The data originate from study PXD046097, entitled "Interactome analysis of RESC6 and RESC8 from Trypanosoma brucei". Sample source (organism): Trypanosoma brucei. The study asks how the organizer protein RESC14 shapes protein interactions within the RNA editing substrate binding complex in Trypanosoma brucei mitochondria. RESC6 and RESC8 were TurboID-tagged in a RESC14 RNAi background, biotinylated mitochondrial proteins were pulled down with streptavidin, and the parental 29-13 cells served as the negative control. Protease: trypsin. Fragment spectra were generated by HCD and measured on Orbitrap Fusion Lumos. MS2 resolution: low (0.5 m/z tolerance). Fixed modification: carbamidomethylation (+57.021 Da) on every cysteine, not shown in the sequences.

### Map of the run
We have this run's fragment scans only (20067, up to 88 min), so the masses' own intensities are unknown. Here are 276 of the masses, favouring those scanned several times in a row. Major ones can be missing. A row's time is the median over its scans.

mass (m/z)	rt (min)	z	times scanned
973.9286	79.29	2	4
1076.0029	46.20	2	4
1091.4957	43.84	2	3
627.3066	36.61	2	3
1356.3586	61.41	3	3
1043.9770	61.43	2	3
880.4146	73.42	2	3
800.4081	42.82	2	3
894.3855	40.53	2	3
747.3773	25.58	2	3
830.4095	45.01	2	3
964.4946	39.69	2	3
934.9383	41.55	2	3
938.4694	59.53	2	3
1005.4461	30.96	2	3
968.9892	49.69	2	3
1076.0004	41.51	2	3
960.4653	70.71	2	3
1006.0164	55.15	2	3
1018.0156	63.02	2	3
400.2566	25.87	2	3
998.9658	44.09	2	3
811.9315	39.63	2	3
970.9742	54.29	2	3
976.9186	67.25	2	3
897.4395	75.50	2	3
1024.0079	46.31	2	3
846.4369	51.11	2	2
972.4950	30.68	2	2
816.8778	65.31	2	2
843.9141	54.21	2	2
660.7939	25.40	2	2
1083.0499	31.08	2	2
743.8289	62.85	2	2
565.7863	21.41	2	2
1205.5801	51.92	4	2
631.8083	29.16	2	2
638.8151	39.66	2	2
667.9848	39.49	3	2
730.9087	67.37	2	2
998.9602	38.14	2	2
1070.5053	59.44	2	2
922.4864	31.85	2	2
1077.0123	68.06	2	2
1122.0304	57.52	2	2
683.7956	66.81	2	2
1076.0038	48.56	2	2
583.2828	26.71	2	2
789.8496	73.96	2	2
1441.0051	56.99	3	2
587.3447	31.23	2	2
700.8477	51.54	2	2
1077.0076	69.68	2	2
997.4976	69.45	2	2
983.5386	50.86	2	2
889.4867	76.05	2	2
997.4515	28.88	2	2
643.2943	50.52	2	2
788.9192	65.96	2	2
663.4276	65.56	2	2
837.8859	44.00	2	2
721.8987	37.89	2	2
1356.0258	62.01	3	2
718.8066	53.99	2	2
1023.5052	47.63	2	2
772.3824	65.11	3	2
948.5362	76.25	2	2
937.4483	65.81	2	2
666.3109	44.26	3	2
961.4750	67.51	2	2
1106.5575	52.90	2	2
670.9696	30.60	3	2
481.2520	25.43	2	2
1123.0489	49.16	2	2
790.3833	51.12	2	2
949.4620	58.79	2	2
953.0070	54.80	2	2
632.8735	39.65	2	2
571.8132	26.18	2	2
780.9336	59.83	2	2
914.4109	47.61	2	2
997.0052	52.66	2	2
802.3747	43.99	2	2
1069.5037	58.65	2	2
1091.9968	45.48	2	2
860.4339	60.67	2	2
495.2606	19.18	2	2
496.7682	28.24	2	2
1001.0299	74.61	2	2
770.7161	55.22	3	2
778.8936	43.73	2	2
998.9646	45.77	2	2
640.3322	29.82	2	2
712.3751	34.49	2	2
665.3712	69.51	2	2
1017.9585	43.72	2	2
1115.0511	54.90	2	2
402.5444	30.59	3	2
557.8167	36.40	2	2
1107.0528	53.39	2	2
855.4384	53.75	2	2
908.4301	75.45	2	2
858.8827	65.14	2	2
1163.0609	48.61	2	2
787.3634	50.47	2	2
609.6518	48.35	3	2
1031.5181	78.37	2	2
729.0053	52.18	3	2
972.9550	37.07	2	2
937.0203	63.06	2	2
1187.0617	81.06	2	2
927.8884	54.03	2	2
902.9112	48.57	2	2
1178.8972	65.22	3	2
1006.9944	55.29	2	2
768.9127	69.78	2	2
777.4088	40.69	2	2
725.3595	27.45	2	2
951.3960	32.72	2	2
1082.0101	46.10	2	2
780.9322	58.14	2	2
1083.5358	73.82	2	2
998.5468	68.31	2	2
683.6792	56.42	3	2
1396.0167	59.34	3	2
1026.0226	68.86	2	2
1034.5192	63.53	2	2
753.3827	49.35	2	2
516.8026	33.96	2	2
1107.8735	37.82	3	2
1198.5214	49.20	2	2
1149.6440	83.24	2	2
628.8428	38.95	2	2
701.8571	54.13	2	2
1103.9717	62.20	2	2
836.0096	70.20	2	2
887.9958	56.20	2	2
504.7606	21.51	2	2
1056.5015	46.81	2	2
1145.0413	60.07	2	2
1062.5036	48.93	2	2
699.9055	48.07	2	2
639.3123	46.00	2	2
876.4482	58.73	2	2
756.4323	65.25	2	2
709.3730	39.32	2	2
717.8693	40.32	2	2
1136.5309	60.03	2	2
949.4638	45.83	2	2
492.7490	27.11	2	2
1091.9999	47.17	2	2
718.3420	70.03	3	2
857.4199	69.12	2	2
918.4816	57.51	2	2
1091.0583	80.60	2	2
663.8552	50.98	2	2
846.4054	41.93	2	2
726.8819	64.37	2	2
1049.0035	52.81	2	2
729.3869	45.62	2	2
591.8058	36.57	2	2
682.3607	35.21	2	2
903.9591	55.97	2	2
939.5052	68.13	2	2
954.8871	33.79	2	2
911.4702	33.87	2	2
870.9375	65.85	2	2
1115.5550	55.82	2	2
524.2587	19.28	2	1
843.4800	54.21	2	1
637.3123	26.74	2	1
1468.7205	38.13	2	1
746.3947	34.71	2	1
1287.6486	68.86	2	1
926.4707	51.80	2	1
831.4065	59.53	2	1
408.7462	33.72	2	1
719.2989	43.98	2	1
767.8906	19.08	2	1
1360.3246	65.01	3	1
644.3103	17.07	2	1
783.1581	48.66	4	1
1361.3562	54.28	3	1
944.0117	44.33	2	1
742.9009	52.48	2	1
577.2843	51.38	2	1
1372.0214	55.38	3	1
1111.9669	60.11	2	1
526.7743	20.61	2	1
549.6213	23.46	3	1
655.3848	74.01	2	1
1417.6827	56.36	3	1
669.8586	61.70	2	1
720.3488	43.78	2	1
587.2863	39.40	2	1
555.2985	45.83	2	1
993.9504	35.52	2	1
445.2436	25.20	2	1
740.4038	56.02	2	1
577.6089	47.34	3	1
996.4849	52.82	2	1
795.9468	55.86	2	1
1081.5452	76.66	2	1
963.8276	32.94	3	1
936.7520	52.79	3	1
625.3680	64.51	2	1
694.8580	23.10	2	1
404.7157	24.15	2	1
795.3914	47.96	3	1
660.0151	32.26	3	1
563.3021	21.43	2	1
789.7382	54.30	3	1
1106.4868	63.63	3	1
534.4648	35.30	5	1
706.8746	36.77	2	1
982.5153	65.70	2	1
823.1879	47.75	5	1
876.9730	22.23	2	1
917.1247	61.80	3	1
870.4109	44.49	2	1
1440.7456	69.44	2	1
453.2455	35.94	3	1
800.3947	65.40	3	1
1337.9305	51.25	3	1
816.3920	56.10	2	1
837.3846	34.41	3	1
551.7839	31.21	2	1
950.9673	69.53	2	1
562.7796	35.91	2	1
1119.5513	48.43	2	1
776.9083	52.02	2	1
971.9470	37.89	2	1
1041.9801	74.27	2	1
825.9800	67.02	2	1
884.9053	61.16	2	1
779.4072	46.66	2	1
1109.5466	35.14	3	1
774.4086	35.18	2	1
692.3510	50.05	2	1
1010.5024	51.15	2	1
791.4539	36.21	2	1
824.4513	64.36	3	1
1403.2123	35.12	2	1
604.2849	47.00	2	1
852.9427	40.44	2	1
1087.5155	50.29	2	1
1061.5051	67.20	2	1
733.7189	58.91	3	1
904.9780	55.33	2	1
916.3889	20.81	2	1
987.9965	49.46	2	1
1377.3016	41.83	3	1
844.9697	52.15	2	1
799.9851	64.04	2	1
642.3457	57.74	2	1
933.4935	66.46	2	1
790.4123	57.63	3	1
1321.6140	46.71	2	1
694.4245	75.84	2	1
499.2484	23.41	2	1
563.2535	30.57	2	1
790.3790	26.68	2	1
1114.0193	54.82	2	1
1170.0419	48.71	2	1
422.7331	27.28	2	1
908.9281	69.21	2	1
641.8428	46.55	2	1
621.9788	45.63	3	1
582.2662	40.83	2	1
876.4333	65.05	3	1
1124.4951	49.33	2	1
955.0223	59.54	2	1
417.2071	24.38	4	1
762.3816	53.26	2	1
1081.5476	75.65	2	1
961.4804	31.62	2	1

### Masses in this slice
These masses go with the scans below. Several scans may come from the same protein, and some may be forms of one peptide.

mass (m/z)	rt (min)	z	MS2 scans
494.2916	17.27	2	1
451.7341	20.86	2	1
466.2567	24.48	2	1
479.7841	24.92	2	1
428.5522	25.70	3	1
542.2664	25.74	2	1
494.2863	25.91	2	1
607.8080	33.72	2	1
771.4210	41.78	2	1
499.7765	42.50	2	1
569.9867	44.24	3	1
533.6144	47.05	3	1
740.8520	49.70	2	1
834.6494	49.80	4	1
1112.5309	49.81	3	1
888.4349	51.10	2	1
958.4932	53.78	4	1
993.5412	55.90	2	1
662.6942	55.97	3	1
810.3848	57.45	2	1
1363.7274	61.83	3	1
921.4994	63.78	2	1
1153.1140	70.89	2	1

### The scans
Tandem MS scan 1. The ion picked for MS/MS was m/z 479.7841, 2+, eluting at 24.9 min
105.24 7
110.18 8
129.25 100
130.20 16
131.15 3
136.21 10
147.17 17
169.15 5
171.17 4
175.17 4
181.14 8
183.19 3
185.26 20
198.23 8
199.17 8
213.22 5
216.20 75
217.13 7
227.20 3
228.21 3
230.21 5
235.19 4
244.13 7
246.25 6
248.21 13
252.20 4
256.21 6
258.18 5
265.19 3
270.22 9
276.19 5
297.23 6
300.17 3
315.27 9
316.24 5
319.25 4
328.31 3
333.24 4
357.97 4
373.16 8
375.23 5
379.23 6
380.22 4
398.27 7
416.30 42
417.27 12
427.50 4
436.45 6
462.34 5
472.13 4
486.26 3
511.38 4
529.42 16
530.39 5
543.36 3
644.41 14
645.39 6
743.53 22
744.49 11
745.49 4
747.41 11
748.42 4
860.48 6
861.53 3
Annotated peaks: 147.17 y1 | 248.21 y2 | 319.25 y3 | 416.30 y4 | 529.42 y5 | 265.19 y5(2+) | 644.41 y6 | 743.53 y7 | 216.20 b2 | 315.27 b3 | 543.36 b5 | 129.25 y1-H2O | 230.21 y2-H2O | 398.27 y4-H2O | 511.38 y5-H2O | 198.23 b2-H2O | 199.17 b2-NH3 | 297.23 b3-H2O | 417.27 y4 iso1 | 530.39 y5 iso1 | 645.39 y6 iso1 | 744.49 y7 iso1
Likeliest peptide: SKVDLPATK (0.99)
Protein: NADH dehydrogenase (Tb10.6k15.0960, Q38A31)

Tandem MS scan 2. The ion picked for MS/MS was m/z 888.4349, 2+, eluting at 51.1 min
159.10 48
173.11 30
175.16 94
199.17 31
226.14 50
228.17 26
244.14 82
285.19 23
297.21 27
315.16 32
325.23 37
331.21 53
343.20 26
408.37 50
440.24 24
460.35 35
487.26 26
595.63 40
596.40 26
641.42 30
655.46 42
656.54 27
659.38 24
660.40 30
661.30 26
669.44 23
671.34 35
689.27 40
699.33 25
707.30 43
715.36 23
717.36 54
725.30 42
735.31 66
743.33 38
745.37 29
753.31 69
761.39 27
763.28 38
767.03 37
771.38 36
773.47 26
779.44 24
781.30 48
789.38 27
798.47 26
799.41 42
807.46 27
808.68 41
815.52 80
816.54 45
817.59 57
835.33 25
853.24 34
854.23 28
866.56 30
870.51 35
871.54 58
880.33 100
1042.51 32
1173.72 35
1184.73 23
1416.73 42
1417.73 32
Annotated peaks: 175.16 y1 | 331.21 y2 | 460.35 y3 | 815.52 y6 | 660.40 y10(2+) | 767.03 y12(2+) | 817.59 y13(2+) | 244.14 b3 | 343.20 b4 | 717.36 b7 | 798.47 y6-NH3 | 226.14 b3-H2O | 325.23 b4-H2O | 440.24 b5-NH3 | 699.33 b7-H2O | 816.54 y6 iso1
Likeliest peptide: AATVNEMEDLLEERR (0.99)
Protein: Uncharacterized protein (Tb11.39.0010, Q386X1)

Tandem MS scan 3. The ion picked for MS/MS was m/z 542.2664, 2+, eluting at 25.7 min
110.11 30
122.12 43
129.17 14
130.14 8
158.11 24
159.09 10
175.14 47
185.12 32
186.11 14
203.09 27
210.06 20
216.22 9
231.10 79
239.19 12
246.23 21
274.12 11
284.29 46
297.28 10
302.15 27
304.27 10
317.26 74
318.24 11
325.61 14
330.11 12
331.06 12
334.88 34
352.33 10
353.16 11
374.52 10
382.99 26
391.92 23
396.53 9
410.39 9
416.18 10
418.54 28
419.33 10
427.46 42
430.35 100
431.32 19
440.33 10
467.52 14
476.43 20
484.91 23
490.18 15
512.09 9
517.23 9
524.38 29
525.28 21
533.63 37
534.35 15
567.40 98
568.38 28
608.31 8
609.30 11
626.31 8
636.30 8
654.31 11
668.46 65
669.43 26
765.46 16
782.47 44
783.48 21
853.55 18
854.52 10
Annotated peaks: 175.14 y1 | 246.23 y2 | 317.26 y3 | 430.35 y4 | 567.40 y5 | 284.29 y5(2+) | 668.46 y6 | 334.88 y6(2+) | 782.47 y7 | 391.92 y7(2+) | 853.55 y8 | 427.46 y8(2+) | 484.91 y9(2+) | 231.10 b2 | 302.15 b3 | 416.18 b4 | 517.23 b5 | 654.31 b6 | 158.11 y1-NH3 | 765.46 y7-NH3 | 636.30 b6-H2O | 203.09 a2 | 274.12 a3 | 533.63 precursor-H2O(2+) | 110.11 immonium H | 431.32 y4 iso1 | 568.38 y5 iso1 | 669.43 y6 iso1 | 783.48 y7 iso1 | 854.52 y8 iso1
Likeliest peptide: DDANTHLAAR (0.99)
Protein: Uncharacterized protein (Tb11.39.0010, Q386X1)

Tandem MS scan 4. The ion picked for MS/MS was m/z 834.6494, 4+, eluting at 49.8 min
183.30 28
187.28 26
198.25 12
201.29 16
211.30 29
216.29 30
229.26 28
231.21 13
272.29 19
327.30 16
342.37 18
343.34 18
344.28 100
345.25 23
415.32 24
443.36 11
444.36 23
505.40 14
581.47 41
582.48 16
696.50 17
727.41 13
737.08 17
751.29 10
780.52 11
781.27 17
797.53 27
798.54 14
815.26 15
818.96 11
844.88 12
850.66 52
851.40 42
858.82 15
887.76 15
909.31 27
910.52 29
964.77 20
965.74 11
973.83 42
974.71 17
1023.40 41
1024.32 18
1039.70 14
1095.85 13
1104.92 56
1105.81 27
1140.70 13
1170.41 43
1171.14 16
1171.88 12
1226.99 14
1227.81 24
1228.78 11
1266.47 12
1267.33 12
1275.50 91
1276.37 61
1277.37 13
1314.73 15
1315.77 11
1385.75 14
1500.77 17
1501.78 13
Annotated peaks: 272.29 y2 | 343.34 y3 | 444.36 y4 | 581.47 y5 | 696.50 y6 | 797.53 y7 | 910.52 y8 | 1039.70 y9 | 1140.70 y10 | 1227.81 y11 | 1314.73 y12 | 1385.75 y13 | 1500.77 y14 | 815.26 y15(2+) | 858.82 y16(2+) | 909.31 y17(2+) | 973.83 y18(2+) | 1023.40 y19(2+) | 1104.92 y20(2+) | 737.08 y20(3+) | 1170.41 y21(2+) | 1226.99 y22(2+) | 1275.50 y23(2+) | 850.66 y23(3+) | 229.26 b2 | 344.28 b3 | 443.36 b4 | 211.30 b2-H2O | 201.29 a2 | 415.32 a4 | 780.52 y7-NH3 or y21(3+) | 582.48 y5 iso1 | 798.54 y7 iso1 | 1228.78 y11 iso1 | 1315.77 y12 iso1
Likeliest peptide: LDDVNTEPLMYVETSKDASSTELTDHTAPR (0.99)
Protein: Uncharacterized protein (Tb11.39.0010, Q386X1)

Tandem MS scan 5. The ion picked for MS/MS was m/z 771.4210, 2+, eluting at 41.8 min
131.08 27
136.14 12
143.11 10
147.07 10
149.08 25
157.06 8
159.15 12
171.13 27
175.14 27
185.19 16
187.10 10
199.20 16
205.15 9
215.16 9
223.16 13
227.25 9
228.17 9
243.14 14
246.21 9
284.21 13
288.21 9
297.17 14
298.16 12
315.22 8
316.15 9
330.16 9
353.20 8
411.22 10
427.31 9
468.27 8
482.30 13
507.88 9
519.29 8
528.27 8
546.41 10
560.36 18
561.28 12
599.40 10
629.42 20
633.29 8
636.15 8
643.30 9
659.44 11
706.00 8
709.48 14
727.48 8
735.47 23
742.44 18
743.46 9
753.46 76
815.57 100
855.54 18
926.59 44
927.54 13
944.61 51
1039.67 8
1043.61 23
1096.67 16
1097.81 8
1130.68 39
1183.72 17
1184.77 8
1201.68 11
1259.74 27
Annotated peaks: 175.14 y1 | 528.27 y4 | 629.42 y5 | 742.44 y6 | 855.54 y7 | 926.59 y8 | 1039.67 y9 | 1096.67 y10 | 1183.72 y11 | 636.15 y12(2+) | 171.13 b2 | 143.11 a2 | 659.44 a8 | 743.46 y6 iso1 | 927.54 y8 iso1 | 1097.81 y10 iso1 | 1184.77 y11 iso1
Likeliest peptide: IGTSSGIAIITHTDR (0.99)
Protein: deoxyribose-phosphate aldolase (Tb07.10C21.320, Q582I3)

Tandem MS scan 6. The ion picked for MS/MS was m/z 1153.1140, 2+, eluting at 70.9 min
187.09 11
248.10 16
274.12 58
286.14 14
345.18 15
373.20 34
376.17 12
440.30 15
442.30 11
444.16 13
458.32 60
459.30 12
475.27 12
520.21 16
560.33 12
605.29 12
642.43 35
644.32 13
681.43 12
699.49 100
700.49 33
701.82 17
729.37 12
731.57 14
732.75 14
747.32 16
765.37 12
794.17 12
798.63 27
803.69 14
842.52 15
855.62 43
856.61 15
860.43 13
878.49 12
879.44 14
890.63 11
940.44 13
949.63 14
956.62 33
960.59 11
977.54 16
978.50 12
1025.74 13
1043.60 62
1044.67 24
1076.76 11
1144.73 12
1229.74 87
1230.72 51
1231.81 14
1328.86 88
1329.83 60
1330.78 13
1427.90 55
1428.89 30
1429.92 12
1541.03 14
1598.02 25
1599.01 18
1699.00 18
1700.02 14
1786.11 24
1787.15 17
Annotated peaks: 248.10 y2 | 458.32 y4 | 642.43 y6 | 699.49 y7 | 798.63 y8 | 855.62 y9 | 956.62 y10 | 1043.60 y11 | 1229.74 y12 | 1328.86 y13 | 1427.90 y14 | 1541.03 y15 | 1598.02 y16 | 1699.00 y17 | 1786.11 y18 | 274.12 b3 | 373.20 b4 | 520.21 b5 | 765.37 b8 | 878.49 b9 | 977.54 b10 | 1076.76 b11 | 440.30 y4-H2O | 681.43 y7-H2O | 1025.74 y11-H2O | 747.32 b8-H2O | 860.43 b9-H2O | 960.59 b10-NH3 | 345.18 a4 | 949.63 a10 | 459.30 y4 iso1 | 700.49 y7 iso1 | 856.61 y9 iso1 | 978.50 b10 iso1 | 1044.67 y11 iso1 | 1230.72 y12 iso1 | 1329.83 y13 iso1 | 1428.89 y14 iso1 | 1599.01 y16 iso1 | 1700.02 y17 iso1 | 1787.15 y18 iso1
Likeliest peptide: SGEVFSTGLVVWSTGVGPSPLTK (0.99)
Protein: NADH dehydrogenase (Tb10.6k15.0960, Q38A31)

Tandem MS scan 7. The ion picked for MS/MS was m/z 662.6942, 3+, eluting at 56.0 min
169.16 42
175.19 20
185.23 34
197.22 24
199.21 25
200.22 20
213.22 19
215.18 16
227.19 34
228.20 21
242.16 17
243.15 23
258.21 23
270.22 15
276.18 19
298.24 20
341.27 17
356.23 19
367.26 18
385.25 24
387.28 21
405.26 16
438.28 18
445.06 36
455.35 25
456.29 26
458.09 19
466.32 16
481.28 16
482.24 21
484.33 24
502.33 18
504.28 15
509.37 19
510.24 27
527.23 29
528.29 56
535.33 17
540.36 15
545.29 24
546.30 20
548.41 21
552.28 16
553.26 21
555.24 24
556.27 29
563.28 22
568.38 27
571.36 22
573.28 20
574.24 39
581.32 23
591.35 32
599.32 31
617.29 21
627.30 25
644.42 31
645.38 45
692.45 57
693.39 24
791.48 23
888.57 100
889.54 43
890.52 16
Annotated peaks: 276.18 y2 | 405.26 y3 | 504.28 y4 | 591.35 y5 | 692.45 y6 | 791.48 y7 | 888.57 y8 | 445.06 y8(2+) | 644.42 y12(2+) | 213.22 b2 | 341.27 b3 | 455.35 b4 | 568.38 b5 | 258.21 y2-H2O | 387.28 y3-H2O | 438.28 b4-NH3 | 185.23 a2 | 693.39 y6 iso1 | 889.54 y8 iso1
Likeliest peptide: LVQNIMTANLPVTSVEEK (0.99)
Protein: NADH dehydrogenase (Tb10.6k15.0960, Q38A31)

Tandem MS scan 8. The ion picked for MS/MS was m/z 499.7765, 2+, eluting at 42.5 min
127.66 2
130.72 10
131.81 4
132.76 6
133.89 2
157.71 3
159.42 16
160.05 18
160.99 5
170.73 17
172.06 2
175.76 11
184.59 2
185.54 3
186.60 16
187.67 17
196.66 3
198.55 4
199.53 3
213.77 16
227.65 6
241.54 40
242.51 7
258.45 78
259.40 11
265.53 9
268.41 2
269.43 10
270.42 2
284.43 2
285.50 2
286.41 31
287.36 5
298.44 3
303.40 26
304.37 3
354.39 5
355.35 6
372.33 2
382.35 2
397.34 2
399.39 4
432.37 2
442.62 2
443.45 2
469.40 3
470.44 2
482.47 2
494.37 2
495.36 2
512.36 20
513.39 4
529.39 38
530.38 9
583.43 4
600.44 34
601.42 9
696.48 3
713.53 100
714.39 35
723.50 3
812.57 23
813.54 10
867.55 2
Annotated peaks: 303.40 y2 | 432.37 y3 | 529.39 y4 | 265.53 y4(2+) | 600.44 y5 | 713.53 y6 | 812.57 y7 | 286.41 b2 | 399.39 b3 | 470.44 b4 | 512.36 y4-NH3 | 583.43 y5-NH3 | 268.41 b2-H2O | 258.45 a2 | 513.39 y4-NH3 iso1 | 530.38 y4 iso1 | 601.42 y5 iso1 | 714.39 y6 iso1 | 813.54 y7 iso1
Likeliest peptide: WVLAPEQR (0.99)
Protein: Uncharacterized protein (Tb11.39.0010, Q386X1)

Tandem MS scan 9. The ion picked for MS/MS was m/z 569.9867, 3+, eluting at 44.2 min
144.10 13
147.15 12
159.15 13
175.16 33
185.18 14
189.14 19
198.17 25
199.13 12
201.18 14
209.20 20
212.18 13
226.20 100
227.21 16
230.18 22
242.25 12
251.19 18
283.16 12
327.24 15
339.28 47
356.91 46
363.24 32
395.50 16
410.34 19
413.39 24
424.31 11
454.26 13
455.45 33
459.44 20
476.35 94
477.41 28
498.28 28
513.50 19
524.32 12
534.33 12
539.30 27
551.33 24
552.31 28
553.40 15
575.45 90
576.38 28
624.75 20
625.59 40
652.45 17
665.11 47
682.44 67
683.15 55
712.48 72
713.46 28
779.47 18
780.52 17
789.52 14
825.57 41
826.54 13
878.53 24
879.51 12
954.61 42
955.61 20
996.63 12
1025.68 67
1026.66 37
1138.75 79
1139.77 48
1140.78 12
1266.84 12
Annotated peaks: 175.16 y1 | 363.24 y3 | 476.35 y4 | 575.45 y5 | 712.48 y6 | 356.91 y6(2+) | 825.57 y7 | 413.39 y7(2+) | 954.61 y8 | 1025.68 y9 | 513.50 y9(2+) | 1138.75 y10 | 1266.84 y11 | 682.44 y12(2+) | 455.45 y12(3+) | 996.63 b9 | 327.24 b3-H2O | 424.31 b4-H2O | 552.31 b5-H2O | 189.14 a2 | 477.41 y4 iso1 | 576.38 y5 iso1 | 713.46 y6 iso1 | 826.54 y7 iso1 | 955.61 y8 iso1 | 1026.66 y9 iso1 | 1139.77 y10 iso1
Likeliest peptide: DTKPQLAELHVLSTR (0.99)
Protein: NADH dehydrogenase (Tb10.6k15.0960, Q38A31)

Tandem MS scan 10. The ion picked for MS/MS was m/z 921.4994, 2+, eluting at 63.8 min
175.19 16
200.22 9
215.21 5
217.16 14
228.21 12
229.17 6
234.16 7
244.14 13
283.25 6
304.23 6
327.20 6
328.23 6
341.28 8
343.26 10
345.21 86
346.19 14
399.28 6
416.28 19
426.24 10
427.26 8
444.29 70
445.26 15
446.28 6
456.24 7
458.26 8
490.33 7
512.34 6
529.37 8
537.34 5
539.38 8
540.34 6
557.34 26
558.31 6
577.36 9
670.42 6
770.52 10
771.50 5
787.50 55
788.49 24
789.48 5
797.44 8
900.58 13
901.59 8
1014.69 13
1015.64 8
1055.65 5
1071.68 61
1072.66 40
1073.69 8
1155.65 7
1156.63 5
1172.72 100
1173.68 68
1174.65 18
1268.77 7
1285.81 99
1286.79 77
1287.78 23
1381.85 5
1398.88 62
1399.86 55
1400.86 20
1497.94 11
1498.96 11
Annotated peaks: 175.19 y1 | 304.23 y2 | 490.33 y3 | 577.36 y4 | 787.50 y6 | 900.58 y7 | 1014.69 y8 | 1071.68 y9 | 1172.72 y10 | 1285.81 y11 | 1398.88 y12 | 1497.94 y13 | 217.16 b2 | 345.21 b3 | 444.29 b4 | 557.34 b5 | 670.42 b6 | 771.50 b7 | 1055.65 b10 | 770.52 y6-NH3 | 1155.65 y10-NH3 | 1268.77 y11-NH3 | 1381.85 y12-NH3 | 327.20 b3-H2O | 426.24 b4-H2O | 539.38 b5-H2O | 416.28 a4 | 529.37 a5 | 445.26 b4 iso1 | 558.31 b5 iso1 | 788.49 y6 iso1 | 901.59 y7 iso1 | 1015.64 y8 iso1 | 1072.66 y9 iso1 | 1156.63 y10-NH3 iso1 | 1173.68 y10 iso1 | 1286.79 y11 iso1 | 1399.86 y12 iso1 | 1498.96 y13 iso1
Likeliest peptide: TDQVIITGNLPLSWER (0.99)
Protein: Uncharacterized protein (Tb11.39.0010, Q386X1)

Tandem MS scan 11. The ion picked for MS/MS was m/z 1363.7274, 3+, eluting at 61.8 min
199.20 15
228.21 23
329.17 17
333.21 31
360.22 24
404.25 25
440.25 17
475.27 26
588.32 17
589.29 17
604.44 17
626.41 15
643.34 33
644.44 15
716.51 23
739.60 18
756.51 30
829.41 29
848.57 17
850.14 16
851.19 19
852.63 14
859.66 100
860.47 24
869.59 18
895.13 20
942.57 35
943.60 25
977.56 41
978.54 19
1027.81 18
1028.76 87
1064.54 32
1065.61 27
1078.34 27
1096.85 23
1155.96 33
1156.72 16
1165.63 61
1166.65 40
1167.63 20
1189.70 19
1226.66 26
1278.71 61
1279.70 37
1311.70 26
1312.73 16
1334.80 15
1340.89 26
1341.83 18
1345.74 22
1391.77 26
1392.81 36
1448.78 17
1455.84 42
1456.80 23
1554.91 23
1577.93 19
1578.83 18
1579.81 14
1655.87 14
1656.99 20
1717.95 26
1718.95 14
Annotated peaks: no assignments
Likeliest peptide: unidentified

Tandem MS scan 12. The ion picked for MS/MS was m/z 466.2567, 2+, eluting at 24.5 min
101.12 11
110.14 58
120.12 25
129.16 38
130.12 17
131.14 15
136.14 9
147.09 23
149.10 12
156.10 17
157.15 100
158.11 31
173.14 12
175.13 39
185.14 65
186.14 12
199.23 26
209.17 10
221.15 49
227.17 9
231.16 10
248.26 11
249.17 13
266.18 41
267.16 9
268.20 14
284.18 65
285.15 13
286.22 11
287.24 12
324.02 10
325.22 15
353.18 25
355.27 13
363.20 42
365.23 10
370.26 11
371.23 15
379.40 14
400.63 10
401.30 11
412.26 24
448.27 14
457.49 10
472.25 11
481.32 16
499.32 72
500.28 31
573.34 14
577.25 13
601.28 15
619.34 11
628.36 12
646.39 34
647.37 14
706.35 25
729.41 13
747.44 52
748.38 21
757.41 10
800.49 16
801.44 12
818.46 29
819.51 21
Annotated peaks: 147.09 y1 | 284.18 y2 | 355.27 y3 | 412.26 y4 | 499.32 y5 | 646.39 y6 | 747.44 y7 | 818.46 y8 | 185.14 b2 | 286.22 b3 | 577.25 b6 | 129.16 y1-H2O | 266.18 y2-H2O | 481.32 y5-H2O | 628.36 y6-H2O | 729.41 y7-H2O | 268.20 b3-H2O | 157.15 a2 | 457.49 precursor-H2O(2+) | 110.14 immonium H | 120.12 immonium F | 500.28 y5 iso1 | 647.37 y6 iso1 | 748.38 y7 iso1
Likeliest peptide: LATFSGAHK (0.99)
Protein: GTP binding protein, putative (28H13.470, Q586V0)

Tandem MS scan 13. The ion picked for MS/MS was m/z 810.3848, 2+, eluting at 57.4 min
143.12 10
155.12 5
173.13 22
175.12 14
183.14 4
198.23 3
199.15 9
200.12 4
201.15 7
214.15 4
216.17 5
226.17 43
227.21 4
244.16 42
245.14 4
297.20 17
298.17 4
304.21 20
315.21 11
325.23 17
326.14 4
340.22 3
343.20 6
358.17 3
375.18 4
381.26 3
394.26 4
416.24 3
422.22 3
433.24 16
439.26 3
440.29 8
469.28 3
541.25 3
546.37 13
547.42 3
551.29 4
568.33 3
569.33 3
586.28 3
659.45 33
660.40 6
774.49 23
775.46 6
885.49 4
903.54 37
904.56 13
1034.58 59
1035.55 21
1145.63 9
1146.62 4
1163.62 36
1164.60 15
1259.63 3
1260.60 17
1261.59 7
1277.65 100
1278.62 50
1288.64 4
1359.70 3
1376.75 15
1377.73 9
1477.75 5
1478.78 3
Compared with scan 2, this peptide measures about 156.10 Da lighter. The peaks in common include scan 2's b3, b4 and y1. Moved by the same mass: scan 2's y3 to 304.21 (y2 here), y6 to 659.45 (y5 here).
Annotated peaks: 175.12 y1 | 304.21 y2 | 433.24 y3 | 546.37 y4 | 659.45 y5 | 774.49 y6 | 903.54 y7 | 1034.58 y8 | 1163.62 y9 | 1277.65 y10 | 1376.75 y11 | 1477.75 y12 | 143.12 b2 | 244.16 b3 | 343.20 b4 | 586.28 b6 | 416.24 y3-NH3 | 885.49 y7-H2O | 1145.63 y9-H2O | 1259.63 y10-H2O | 1260.60 y10-NH3 | 1359.70 y11-NH3 | 226.17 b3-H2O | 325.23 b4-H2O | 439.26 b5-H2O | 440.29 b5-NH3 | 568.33 b6-H2O | 216.17 a3 | 315.21 a4 | 1288.64 a12 | 547.42 y4 iso1 | 660.40 y5 iso1 | 775.46 y6 iso1 | 904.56 y7 iso1 | 1035.55 y8 iso1 | 1164.60 y9 iso1 | 1261.59 y10-NH3 iso1 | 1278.62 y10 iso1 | 1377.73 y11 iso1 | 1478.78 y12 iso1
Likeliest peptide: AATVNEMEDLLEER (0.99)
Protein: Uncharacterized protein (Tb11.39.0010, Q386X1)

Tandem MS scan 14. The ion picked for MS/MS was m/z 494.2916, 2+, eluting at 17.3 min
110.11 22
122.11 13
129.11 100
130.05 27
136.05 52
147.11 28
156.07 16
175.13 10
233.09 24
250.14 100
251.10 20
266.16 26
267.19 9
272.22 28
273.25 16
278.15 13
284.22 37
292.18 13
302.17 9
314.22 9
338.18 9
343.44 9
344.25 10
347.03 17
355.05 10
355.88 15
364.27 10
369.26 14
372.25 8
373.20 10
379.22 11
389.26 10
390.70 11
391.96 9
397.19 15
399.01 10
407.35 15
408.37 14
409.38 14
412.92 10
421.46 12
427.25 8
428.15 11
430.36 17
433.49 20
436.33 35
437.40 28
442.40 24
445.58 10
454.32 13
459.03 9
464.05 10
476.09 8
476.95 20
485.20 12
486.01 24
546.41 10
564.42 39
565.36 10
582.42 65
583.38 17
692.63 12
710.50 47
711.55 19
Annotated peaks: 147.11 y1 | 284.22 y2 | 397.19 y3 | 582.42 y5 | 710.50 y6 | 278.15 b2 | 129.11 y1-H2O | 266.16 y2-H2O | 389.26 b3-NH3 | 250.14 a2 | 110.11 immonium H | 136.05 immonium Y | 583.38 y5 iso1 | 711.55 y6 iso1
Likeliest peptide: NYKGKLHK (0.99)
Protein: Uncharacterized protein (Tb11.39.0010, Q386X1)

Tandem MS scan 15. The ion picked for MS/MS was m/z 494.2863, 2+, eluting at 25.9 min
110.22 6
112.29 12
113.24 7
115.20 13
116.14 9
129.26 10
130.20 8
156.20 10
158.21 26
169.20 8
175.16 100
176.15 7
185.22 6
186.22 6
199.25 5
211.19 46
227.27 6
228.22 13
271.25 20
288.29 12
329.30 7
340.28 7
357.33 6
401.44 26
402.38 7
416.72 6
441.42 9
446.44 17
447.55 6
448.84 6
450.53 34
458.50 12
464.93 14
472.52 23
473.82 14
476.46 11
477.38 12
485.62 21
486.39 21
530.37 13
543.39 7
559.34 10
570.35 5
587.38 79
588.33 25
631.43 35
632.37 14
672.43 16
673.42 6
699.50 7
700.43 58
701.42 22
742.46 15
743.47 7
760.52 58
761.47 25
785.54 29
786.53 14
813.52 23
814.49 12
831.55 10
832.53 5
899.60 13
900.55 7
Annotated peaks: 175.16 y1 | 288.29 y2 | 401.44 y3 | 530.37 y4 | 631.43 y5 | 760.52 y6 | 228.22 b2 | 357.33 b3 | 587.38 b5 | 700.43 b6 | 813.52 b7 | 158.21 y1-NH3 | 271.25 y2-NH3 | 742.46 y6-H2O | 899.60 y7-NH3 | 211.19 b2-NH3 | 340.28 b3-NH3 | 570.35 b5-NH3 | 329.30 a3 | 559.34 a5 | 672.43 a6 | 785.54 a7 | 485.62 precursor-H2O(2+) | 402.38 y3 iso1 | 588.33 b5 iso1 | 632.37 y5 iso1 | 701.42 b6 iso1 | 761.47 y6 iso1 | 814.49 b7 iso1 | 900.55 y7-NH3 iso1
Likeliest peptide: ARETEILR (0.99)
Protein: Uncharacterized protein (Tb11.39.0010, Q386X1)

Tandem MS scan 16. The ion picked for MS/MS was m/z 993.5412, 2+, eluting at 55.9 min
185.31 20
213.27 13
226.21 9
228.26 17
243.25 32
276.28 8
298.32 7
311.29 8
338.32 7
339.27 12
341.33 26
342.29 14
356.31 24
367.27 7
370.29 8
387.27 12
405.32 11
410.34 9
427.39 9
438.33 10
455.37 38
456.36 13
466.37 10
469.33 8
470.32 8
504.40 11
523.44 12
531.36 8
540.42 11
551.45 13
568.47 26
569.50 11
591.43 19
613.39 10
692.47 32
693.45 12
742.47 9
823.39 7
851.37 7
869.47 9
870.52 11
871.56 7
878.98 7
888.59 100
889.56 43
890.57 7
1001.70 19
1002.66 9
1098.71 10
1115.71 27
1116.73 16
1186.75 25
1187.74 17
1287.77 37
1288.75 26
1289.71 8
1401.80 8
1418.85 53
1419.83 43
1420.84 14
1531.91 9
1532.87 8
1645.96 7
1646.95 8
The same neutral mass as scan 7, at another charge and at about the same time. Recurring here: scan 7's b4, b5, y2, y3, y4, y5, y6 and y8.
Annotated peaks: 276.28 y2 | 405.32 y3 | 504.40 y4 | 591.43 y5 | 692.47 y6 | 888.59 y8 | 1001.70 y9 | 1115.71 y10 | 1186.75 y11 | 1287.77 y12 | 1418.85 y13 | 1531.91 y14 | 1645.96 y15 | 823.39 y15(2+) | 213.27 b2 | 341.33 b3 | 455.37 b4 | 568.47 b5 | 1098.71 b10 | 387.27 y3-H2O | 870.52 y8-H2O | 1401.80 y13-NH3 | 438.33 b4-NH3 | 551.45 b5-NH3 | 185.31 a2 | 427.39 a4 | 540.42 a5 | 456.36 b4 iso1 | 569.50 b5 iso1 | 693.45 y6 iso1 | 889.56 y8 iso1 | 1002.66 y9 iso1 | 1116.73 y10 iso1 | 1187.74 y11 iso1 | 1288.75 y12 iso1 | 1419.83 y13 iso1 | 1532.87 y14 iso1 | 1646.95 y15 iso1
Likeliest peptide: LVQNIMTANLPVTSVEEK (0.99)
Protein: NADH dehydrogenase (Tb10.6k15.0960, Q38A31)

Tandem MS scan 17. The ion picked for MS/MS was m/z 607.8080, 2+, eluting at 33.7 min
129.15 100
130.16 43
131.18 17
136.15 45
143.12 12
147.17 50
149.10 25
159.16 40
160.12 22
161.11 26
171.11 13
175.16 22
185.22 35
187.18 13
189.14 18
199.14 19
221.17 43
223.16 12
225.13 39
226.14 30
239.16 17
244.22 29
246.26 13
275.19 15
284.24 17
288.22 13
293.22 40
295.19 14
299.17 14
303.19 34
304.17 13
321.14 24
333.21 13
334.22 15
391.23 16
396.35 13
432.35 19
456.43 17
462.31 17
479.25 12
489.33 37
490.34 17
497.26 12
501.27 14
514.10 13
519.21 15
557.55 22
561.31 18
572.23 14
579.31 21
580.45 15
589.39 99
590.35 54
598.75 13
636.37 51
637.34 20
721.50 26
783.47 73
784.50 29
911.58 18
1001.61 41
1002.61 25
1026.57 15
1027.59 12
Annotated peaks: 147.17 y1 | 246.26 y2 | 303.19 y3 | 489.33 y5 | 636.37 y6 | 783.47 y7 | 911.58 y8 | 456.43 y8(2+) | 1026.57 y9 | 557.55 y10(2+) | 189.14 b2 | 304.17 b3 | 579.31 b5 | 129.15 y1-H2O | 171.11 b2-H2O | 561.31 b5-H2O | 161.11 a2 | 432.35 y4 or b4 | 598.75 precursor-H2O(2+) | 637.34 y6 iso1 | 784.50 y7 iso1 | 1027.59 y9 iso1
Likeliest peptide: TSDKFFGEGVK (0.99)
Protein: Cytochrome c oxidase VII, putative (Tb03.1J15.440, Q57XX4)

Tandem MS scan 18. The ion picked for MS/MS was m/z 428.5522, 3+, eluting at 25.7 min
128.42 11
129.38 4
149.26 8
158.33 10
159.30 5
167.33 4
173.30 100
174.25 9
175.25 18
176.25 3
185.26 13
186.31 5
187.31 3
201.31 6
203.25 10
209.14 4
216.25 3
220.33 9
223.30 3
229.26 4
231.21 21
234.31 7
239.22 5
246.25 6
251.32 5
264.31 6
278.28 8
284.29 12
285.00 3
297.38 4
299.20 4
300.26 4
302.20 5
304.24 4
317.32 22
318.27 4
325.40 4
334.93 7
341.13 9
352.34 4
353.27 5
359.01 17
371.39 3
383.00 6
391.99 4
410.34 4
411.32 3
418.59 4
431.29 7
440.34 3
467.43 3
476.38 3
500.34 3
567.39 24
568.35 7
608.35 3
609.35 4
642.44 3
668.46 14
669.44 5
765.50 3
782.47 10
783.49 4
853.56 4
Compared with scan 3, the neutral mass is about 200.12 Da heavier. The peaks in common include that scan's y3, y5, y5(2+), y6, y6(2+), y7, y7(2+) and y8. Moved by the same mass: scan 3's b2 to 431.29 (b4 here).
Annotated peaks: 175.25 y1 | 246.25 y2 | 317.32 y3 | 567.39 y5 | 284.29 y5(2+) | 668.46 y6 | 334.93 y6(2+) | 782.47 y7 | 391.99 y7(2+) | 853.56 y8 | 201.31 b2 | 431.29 b4 | 229.26 y2-NH3 | 173.30 a2 | 568.35 y5 iso1 | 669.44 y6 iso1 | 783.49 y7 iso1
Likeliest peptide: SIDDANTHLAAR (0.99)
Protein: Uncharacterized protein (Tb11.39.0010, Q386X1)

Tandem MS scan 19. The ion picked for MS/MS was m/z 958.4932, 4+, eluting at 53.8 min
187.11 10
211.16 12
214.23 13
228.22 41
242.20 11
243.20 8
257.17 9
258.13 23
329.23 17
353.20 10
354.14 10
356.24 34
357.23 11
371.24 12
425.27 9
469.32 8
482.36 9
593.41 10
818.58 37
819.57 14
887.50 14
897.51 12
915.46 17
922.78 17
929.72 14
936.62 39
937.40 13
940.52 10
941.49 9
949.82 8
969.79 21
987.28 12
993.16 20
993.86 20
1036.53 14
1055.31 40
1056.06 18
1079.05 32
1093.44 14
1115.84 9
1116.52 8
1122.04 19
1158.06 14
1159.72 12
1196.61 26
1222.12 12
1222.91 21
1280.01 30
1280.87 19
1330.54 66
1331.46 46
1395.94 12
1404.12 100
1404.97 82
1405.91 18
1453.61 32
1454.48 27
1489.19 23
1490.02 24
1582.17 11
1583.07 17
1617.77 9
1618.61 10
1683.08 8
Annotated peaks: 593.41 y5 | 818.58 y7 | 922.78 y15(2+) | 987.28 y16(2+) | 1036.53 y17(2+) | 1093.44 y18(2+) | 1158.06 y19(2+) | 1222.12 y20(2+) | 1280.01 y21(2+) | 1330.54 y22(2+) | 887.50 y22(3+) | 1404.12 y23(2+) | 936.62 y23(3+) | 1453.61 y24(2+) | 1489.19 y25(2+) | 993.16 y25(3+) | 1582.17 y27(2+) | 1055.31 y27(3+) | 1617.77 y28(2+) | 1159.72 y30(3+) | 228.22 b2 | 356.24 b3 | 469.32 b4 | 258.13 y2-H2O | 211.16 b2-NH3 | 357.23 b3 iso1 | 819.57 y7 iso1
Likeliest peptide: VQQLEAGEAVFTDEELVERPEELCLKPKPYGTR (0.99)
Protein: Uncharacterized protein (Tb11.39.0010, Q386X1)

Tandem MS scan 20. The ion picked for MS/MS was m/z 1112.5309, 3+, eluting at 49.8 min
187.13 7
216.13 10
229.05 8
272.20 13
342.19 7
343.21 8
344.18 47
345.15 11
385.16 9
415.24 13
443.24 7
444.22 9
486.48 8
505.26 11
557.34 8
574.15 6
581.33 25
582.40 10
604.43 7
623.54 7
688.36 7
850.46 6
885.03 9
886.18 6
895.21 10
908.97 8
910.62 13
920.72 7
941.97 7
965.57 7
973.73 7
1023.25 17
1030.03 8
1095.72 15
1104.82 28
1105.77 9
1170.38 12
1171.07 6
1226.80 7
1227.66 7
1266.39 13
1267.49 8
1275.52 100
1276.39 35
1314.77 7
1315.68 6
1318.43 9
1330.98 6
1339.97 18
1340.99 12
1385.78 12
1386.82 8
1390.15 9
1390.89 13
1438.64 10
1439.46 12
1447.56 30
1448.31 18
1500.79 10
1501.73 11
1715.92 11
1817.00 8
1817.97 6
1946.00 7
The same neutral mass as scan 4, in a different charge state and at about the same time. Shared peaks include that scan's y14, y17(2+), y18(2+), y19(2+), y20(2+), y21(2+), y22(2+) and y23(2+).
Annotated peaks: 272.20 y2 | 343.21 y3 | 444.22 y4 | 581.33 y5 | 910.62 y8 | 1314.77 y12 | 1385.78 y13 | 1500.79 y14 | 1715.92 y16 | 1817.00 y17 | 908.97 y17(2+) | 1946.00 y18 | 973.73 y18(2+) | 1023.25 y19(2+) | 1104.82 y20(2+) | 1170.38 y21(2+) | 1226.80 y22(2+) | 1275.52 y23(2+) | 1339.97 y24(2+) | 1390.15 y25(2+) | 1447.56 y26(2+) | 229.05 b2 | 344.18 b3 | 443.24 b4 | 557.34 b5 | 1095.72 y20-H2O(2+) | 1266.39 y23-H2O(2+) | 1501.73 b13-H2O | 415.24 a4 | 582.40 y5 iso1 | 1315.68 y12 iso1 | 1386.82 y13 iso1
Likeliest peptide: LDDVNTEPLMYVETSKDASSTELTDHTAPR (0.99)
Protein: Uncharacterized protein (Tb11.39.0010, Q386X1)

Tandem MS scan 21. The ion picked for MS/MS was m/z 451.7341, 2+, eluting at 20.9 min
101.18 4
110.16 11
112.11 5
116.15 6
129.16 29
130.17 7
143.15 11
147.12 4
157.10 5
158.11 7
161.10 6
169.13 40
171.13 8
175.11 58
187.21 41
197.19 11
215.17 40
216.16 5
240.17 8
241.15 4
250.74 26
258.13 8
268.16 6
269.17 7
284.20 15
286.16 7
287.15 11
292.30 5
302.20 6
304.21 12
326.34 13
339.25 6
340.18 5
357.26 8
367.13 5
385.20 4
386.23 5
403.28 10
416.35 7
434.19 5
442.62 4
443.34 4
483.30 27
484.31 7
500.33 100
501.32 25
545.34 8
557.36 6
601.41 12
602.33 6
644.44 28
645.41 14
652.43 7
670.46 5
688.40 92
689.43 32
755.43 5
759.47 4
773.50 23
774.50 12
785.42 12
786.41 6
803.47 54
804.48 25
Annotated peaks: 175.11 y1 | 304.21 y2 | 500.33 y4 | 250.74 y4(2+) | 601.41 y5 | 688.40 y6 | 803.47 y7 | 215.17 b2 | 302.20 b3 | 157.10 y1-H2O | 158.11 y1-NH3 | 286.16 y2-H2O | 287.15 y2-NH3 | 483.30 y4-NH3 | 670.46 y6-H2O | 785.42 y7-H2O | 197.19 b2-H2O | 284.20 b3-H2O | 187.21 a2 | 403.28 y3 or b4 | 484.31 y4-NH3 iso1 | 501.32 y4 iso1 | 602.33 y5 iso1 | 689.43 y6 iso1 | 804.48 y7 iso1
Likeliest peptide: VDSTPVER (0.99)
Protein: Uncharacterized protein (Tb11.39.0010, Q386X1)

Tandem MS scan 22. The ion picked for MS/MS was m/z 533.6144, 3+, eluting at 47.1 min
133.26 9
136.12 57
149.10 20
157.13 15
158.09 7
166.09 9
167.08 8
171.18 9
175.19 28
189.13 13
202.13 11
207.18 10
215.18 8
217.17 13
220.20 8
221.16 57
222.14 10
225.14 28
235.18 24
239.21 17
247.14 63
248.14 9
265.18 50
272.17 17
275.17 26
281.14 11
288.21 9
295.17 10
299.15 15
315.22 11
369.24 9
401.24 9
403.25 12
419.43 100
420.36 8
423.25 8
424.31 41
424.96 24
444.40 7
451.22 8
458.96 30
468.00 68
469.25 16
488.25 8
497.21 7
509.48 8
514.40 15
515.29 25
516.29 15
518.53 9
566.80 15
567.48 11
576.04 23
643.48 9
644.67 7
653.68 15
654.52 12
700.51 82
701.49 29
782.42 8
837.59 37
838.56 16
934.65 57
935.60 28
Annotated peaks: 175.19 y1 | 288.21 y2 | 401.24 y3 | 514.40 y4 | 643.48 y5 | 700.51 y6 | 837.59 y7 | 419.43 y7(2+) | 934.65 y8 | 468.00 y8(2+) | 518.53 y9(2+) | 576.04 y10(2+) | 157.13 y1-H2O | 275.17 b2-H2O | 265.18 a2 | 136.12 immonium Y | 701.49 y6 iso1 | 838.56 y7 iso1 | 935.60 y8 iso1
Likeliest peptide: EYGVDTPHGELLLR (0.99)
Protein: GTP binding protein, putative (28H13.470, Q586V0)

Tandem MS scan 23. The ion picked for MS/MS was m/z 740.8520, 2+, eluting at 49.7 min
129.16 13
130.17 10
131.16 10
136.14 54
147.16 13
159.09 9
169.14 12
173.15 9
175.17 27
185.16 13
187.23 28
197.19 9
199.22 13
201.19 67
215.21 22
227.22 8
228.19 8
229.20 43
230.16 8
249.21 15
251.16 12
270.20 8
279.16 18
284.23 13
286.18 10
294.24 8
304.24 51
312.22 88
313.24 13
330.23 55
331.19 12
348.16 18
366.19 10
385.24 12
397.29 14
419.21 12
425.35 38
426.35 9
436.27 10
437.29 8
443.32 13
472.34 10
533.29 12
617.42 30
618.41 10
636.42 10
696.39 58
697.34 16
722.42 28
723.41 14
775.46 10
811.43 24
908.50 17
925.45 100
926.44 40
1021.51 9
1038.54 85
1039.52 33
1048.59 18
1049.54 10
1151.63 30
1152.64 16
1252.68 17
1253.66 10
Annotated peaks: 175.17 y1 | 304.24 y2 | 419.21 y3 | 533.29 y4 | 696.39 y5 | 811.43 y6 | 925.45 y7 | 1038.54 y8 | 1151.63 y9 | 1252.68 y10 | 229.20 b2 | 330.23 b3 | 443.32 b4 | 1021.51 y8-NH3 | 312.22 b3-H2O | 425.35 b4-H2O | 201.19 a2 | 136.14 immonium Y | 426.35 b4-H2O iso1 | 697.34 y5 iso1 | 926.44 y7 iso1 | 1039.52 y8 iso1 | 1152.64 y9 iso1 | 1253.66 y10 iso1
Likeliest peptide: DLTLINDYNDER (0.99)
Protein: NADH dehydrogenase (Tb10.6k15.0960, Q38A31)

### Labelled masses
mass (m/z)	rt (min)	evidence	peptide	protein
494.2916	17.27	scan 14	NYKGKLHK	Uncharacterized protein (Q386X1)
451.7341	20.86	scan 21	VDSTPVER	Uncharacterized protein (Q386X1)
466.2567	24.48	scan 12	LATFSGAHK	28H13.470
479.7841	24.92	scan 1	SKVDLPATK	NADH dehydrogenase (Q38A31)
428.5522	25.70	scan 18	SIDDANTHLAAR	Uncharacterized protein (Q386X1)
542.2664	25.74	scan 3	DDANTHLAAR	Uncharacterized protein (Q386X1)
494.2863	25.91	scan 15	ARETEILR	Uncharacterized protein (Q386X1)
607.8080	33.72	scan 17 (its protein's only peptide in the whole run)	TSDKFFGEGVK	Tb03.1J15.440 (rests on one peptide)
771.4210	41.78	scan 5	IGTSSGIAIITHTDR	Tb07.10C21.320
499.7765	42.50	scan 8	WVLAPEQR	Uncharacterized protein (Q386X1)
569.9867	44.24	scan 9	DTKPQLAELHVLSTR	NADH dehydrogenase (Q38A31)
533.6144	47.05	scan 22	EYGVDTPHGELLLR	28H13.470
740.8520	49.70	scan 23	DLTLINDYNDER	NADH dehydrogenase (Q38A31)
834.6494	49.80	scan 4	LDDVNTEPLMYVETSKDASSTELTDHTAPR	Uncharacterized protein (Q386X1)
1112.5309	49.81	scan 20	LDDVNTEPLMYVETSKDASSTELTDHTAPR	Uncharacterized protein (Q386X1)
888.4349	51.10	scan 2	AATVNEMEDLLEERR	Uncharacterized protein (Q386X1)
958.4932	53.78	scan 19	VQQLEAGEAVFTDEELVERPEELCLKPKPYGTR	Uncharacterized protein (Q386X1)
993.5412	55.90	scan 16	LVQNIMTANLPVTSVEEK	NADH dehydrogenase (Q38A31)
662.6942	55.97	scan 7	LVQNIMTANLPVTSVEEK	NADH dehydrogenase (Q38A31)
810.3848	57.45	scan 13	AATVNEMEDLLEER	Uncharacterized protein (Q386X1)
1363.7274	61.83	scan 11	unlabelled	-
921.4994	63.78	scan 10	TDQVIITGNLPLSWER	Uncharacterized protein (Q386X1)
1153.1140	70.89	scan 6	SGEVFSTGLVVWSTGVGPSPLTK	NADH dehydrogenase (Q38A31)

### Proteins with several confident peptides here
- Scans 1, 6, 7, 9, 16 and 23: 5 peptides of NADH dehydrogenase (Tb10.6k15.0960, Q38A31). These scans cover residues 28-42, 159-176, 267-289, 431-442 and 479-487 of its 491 residues.
- Scans 2, 3, 4, 8, 10, 13, 14, 15, 18, 19, 20 and 21: 11 peptides of Uncharacterized protein (Tb11.39.0010, Q386X1). These scans cover residues 24-31, 47-76, 91-106, 126-133, 167-186, 193-200 and 242-289 of its 495 residues.
- Scans 12 and 22: 2 peptides of GTP binding protein, putative (28H13.470, Q586V0). These scans cover residues 63-71 and 262-275 of its 367 residues.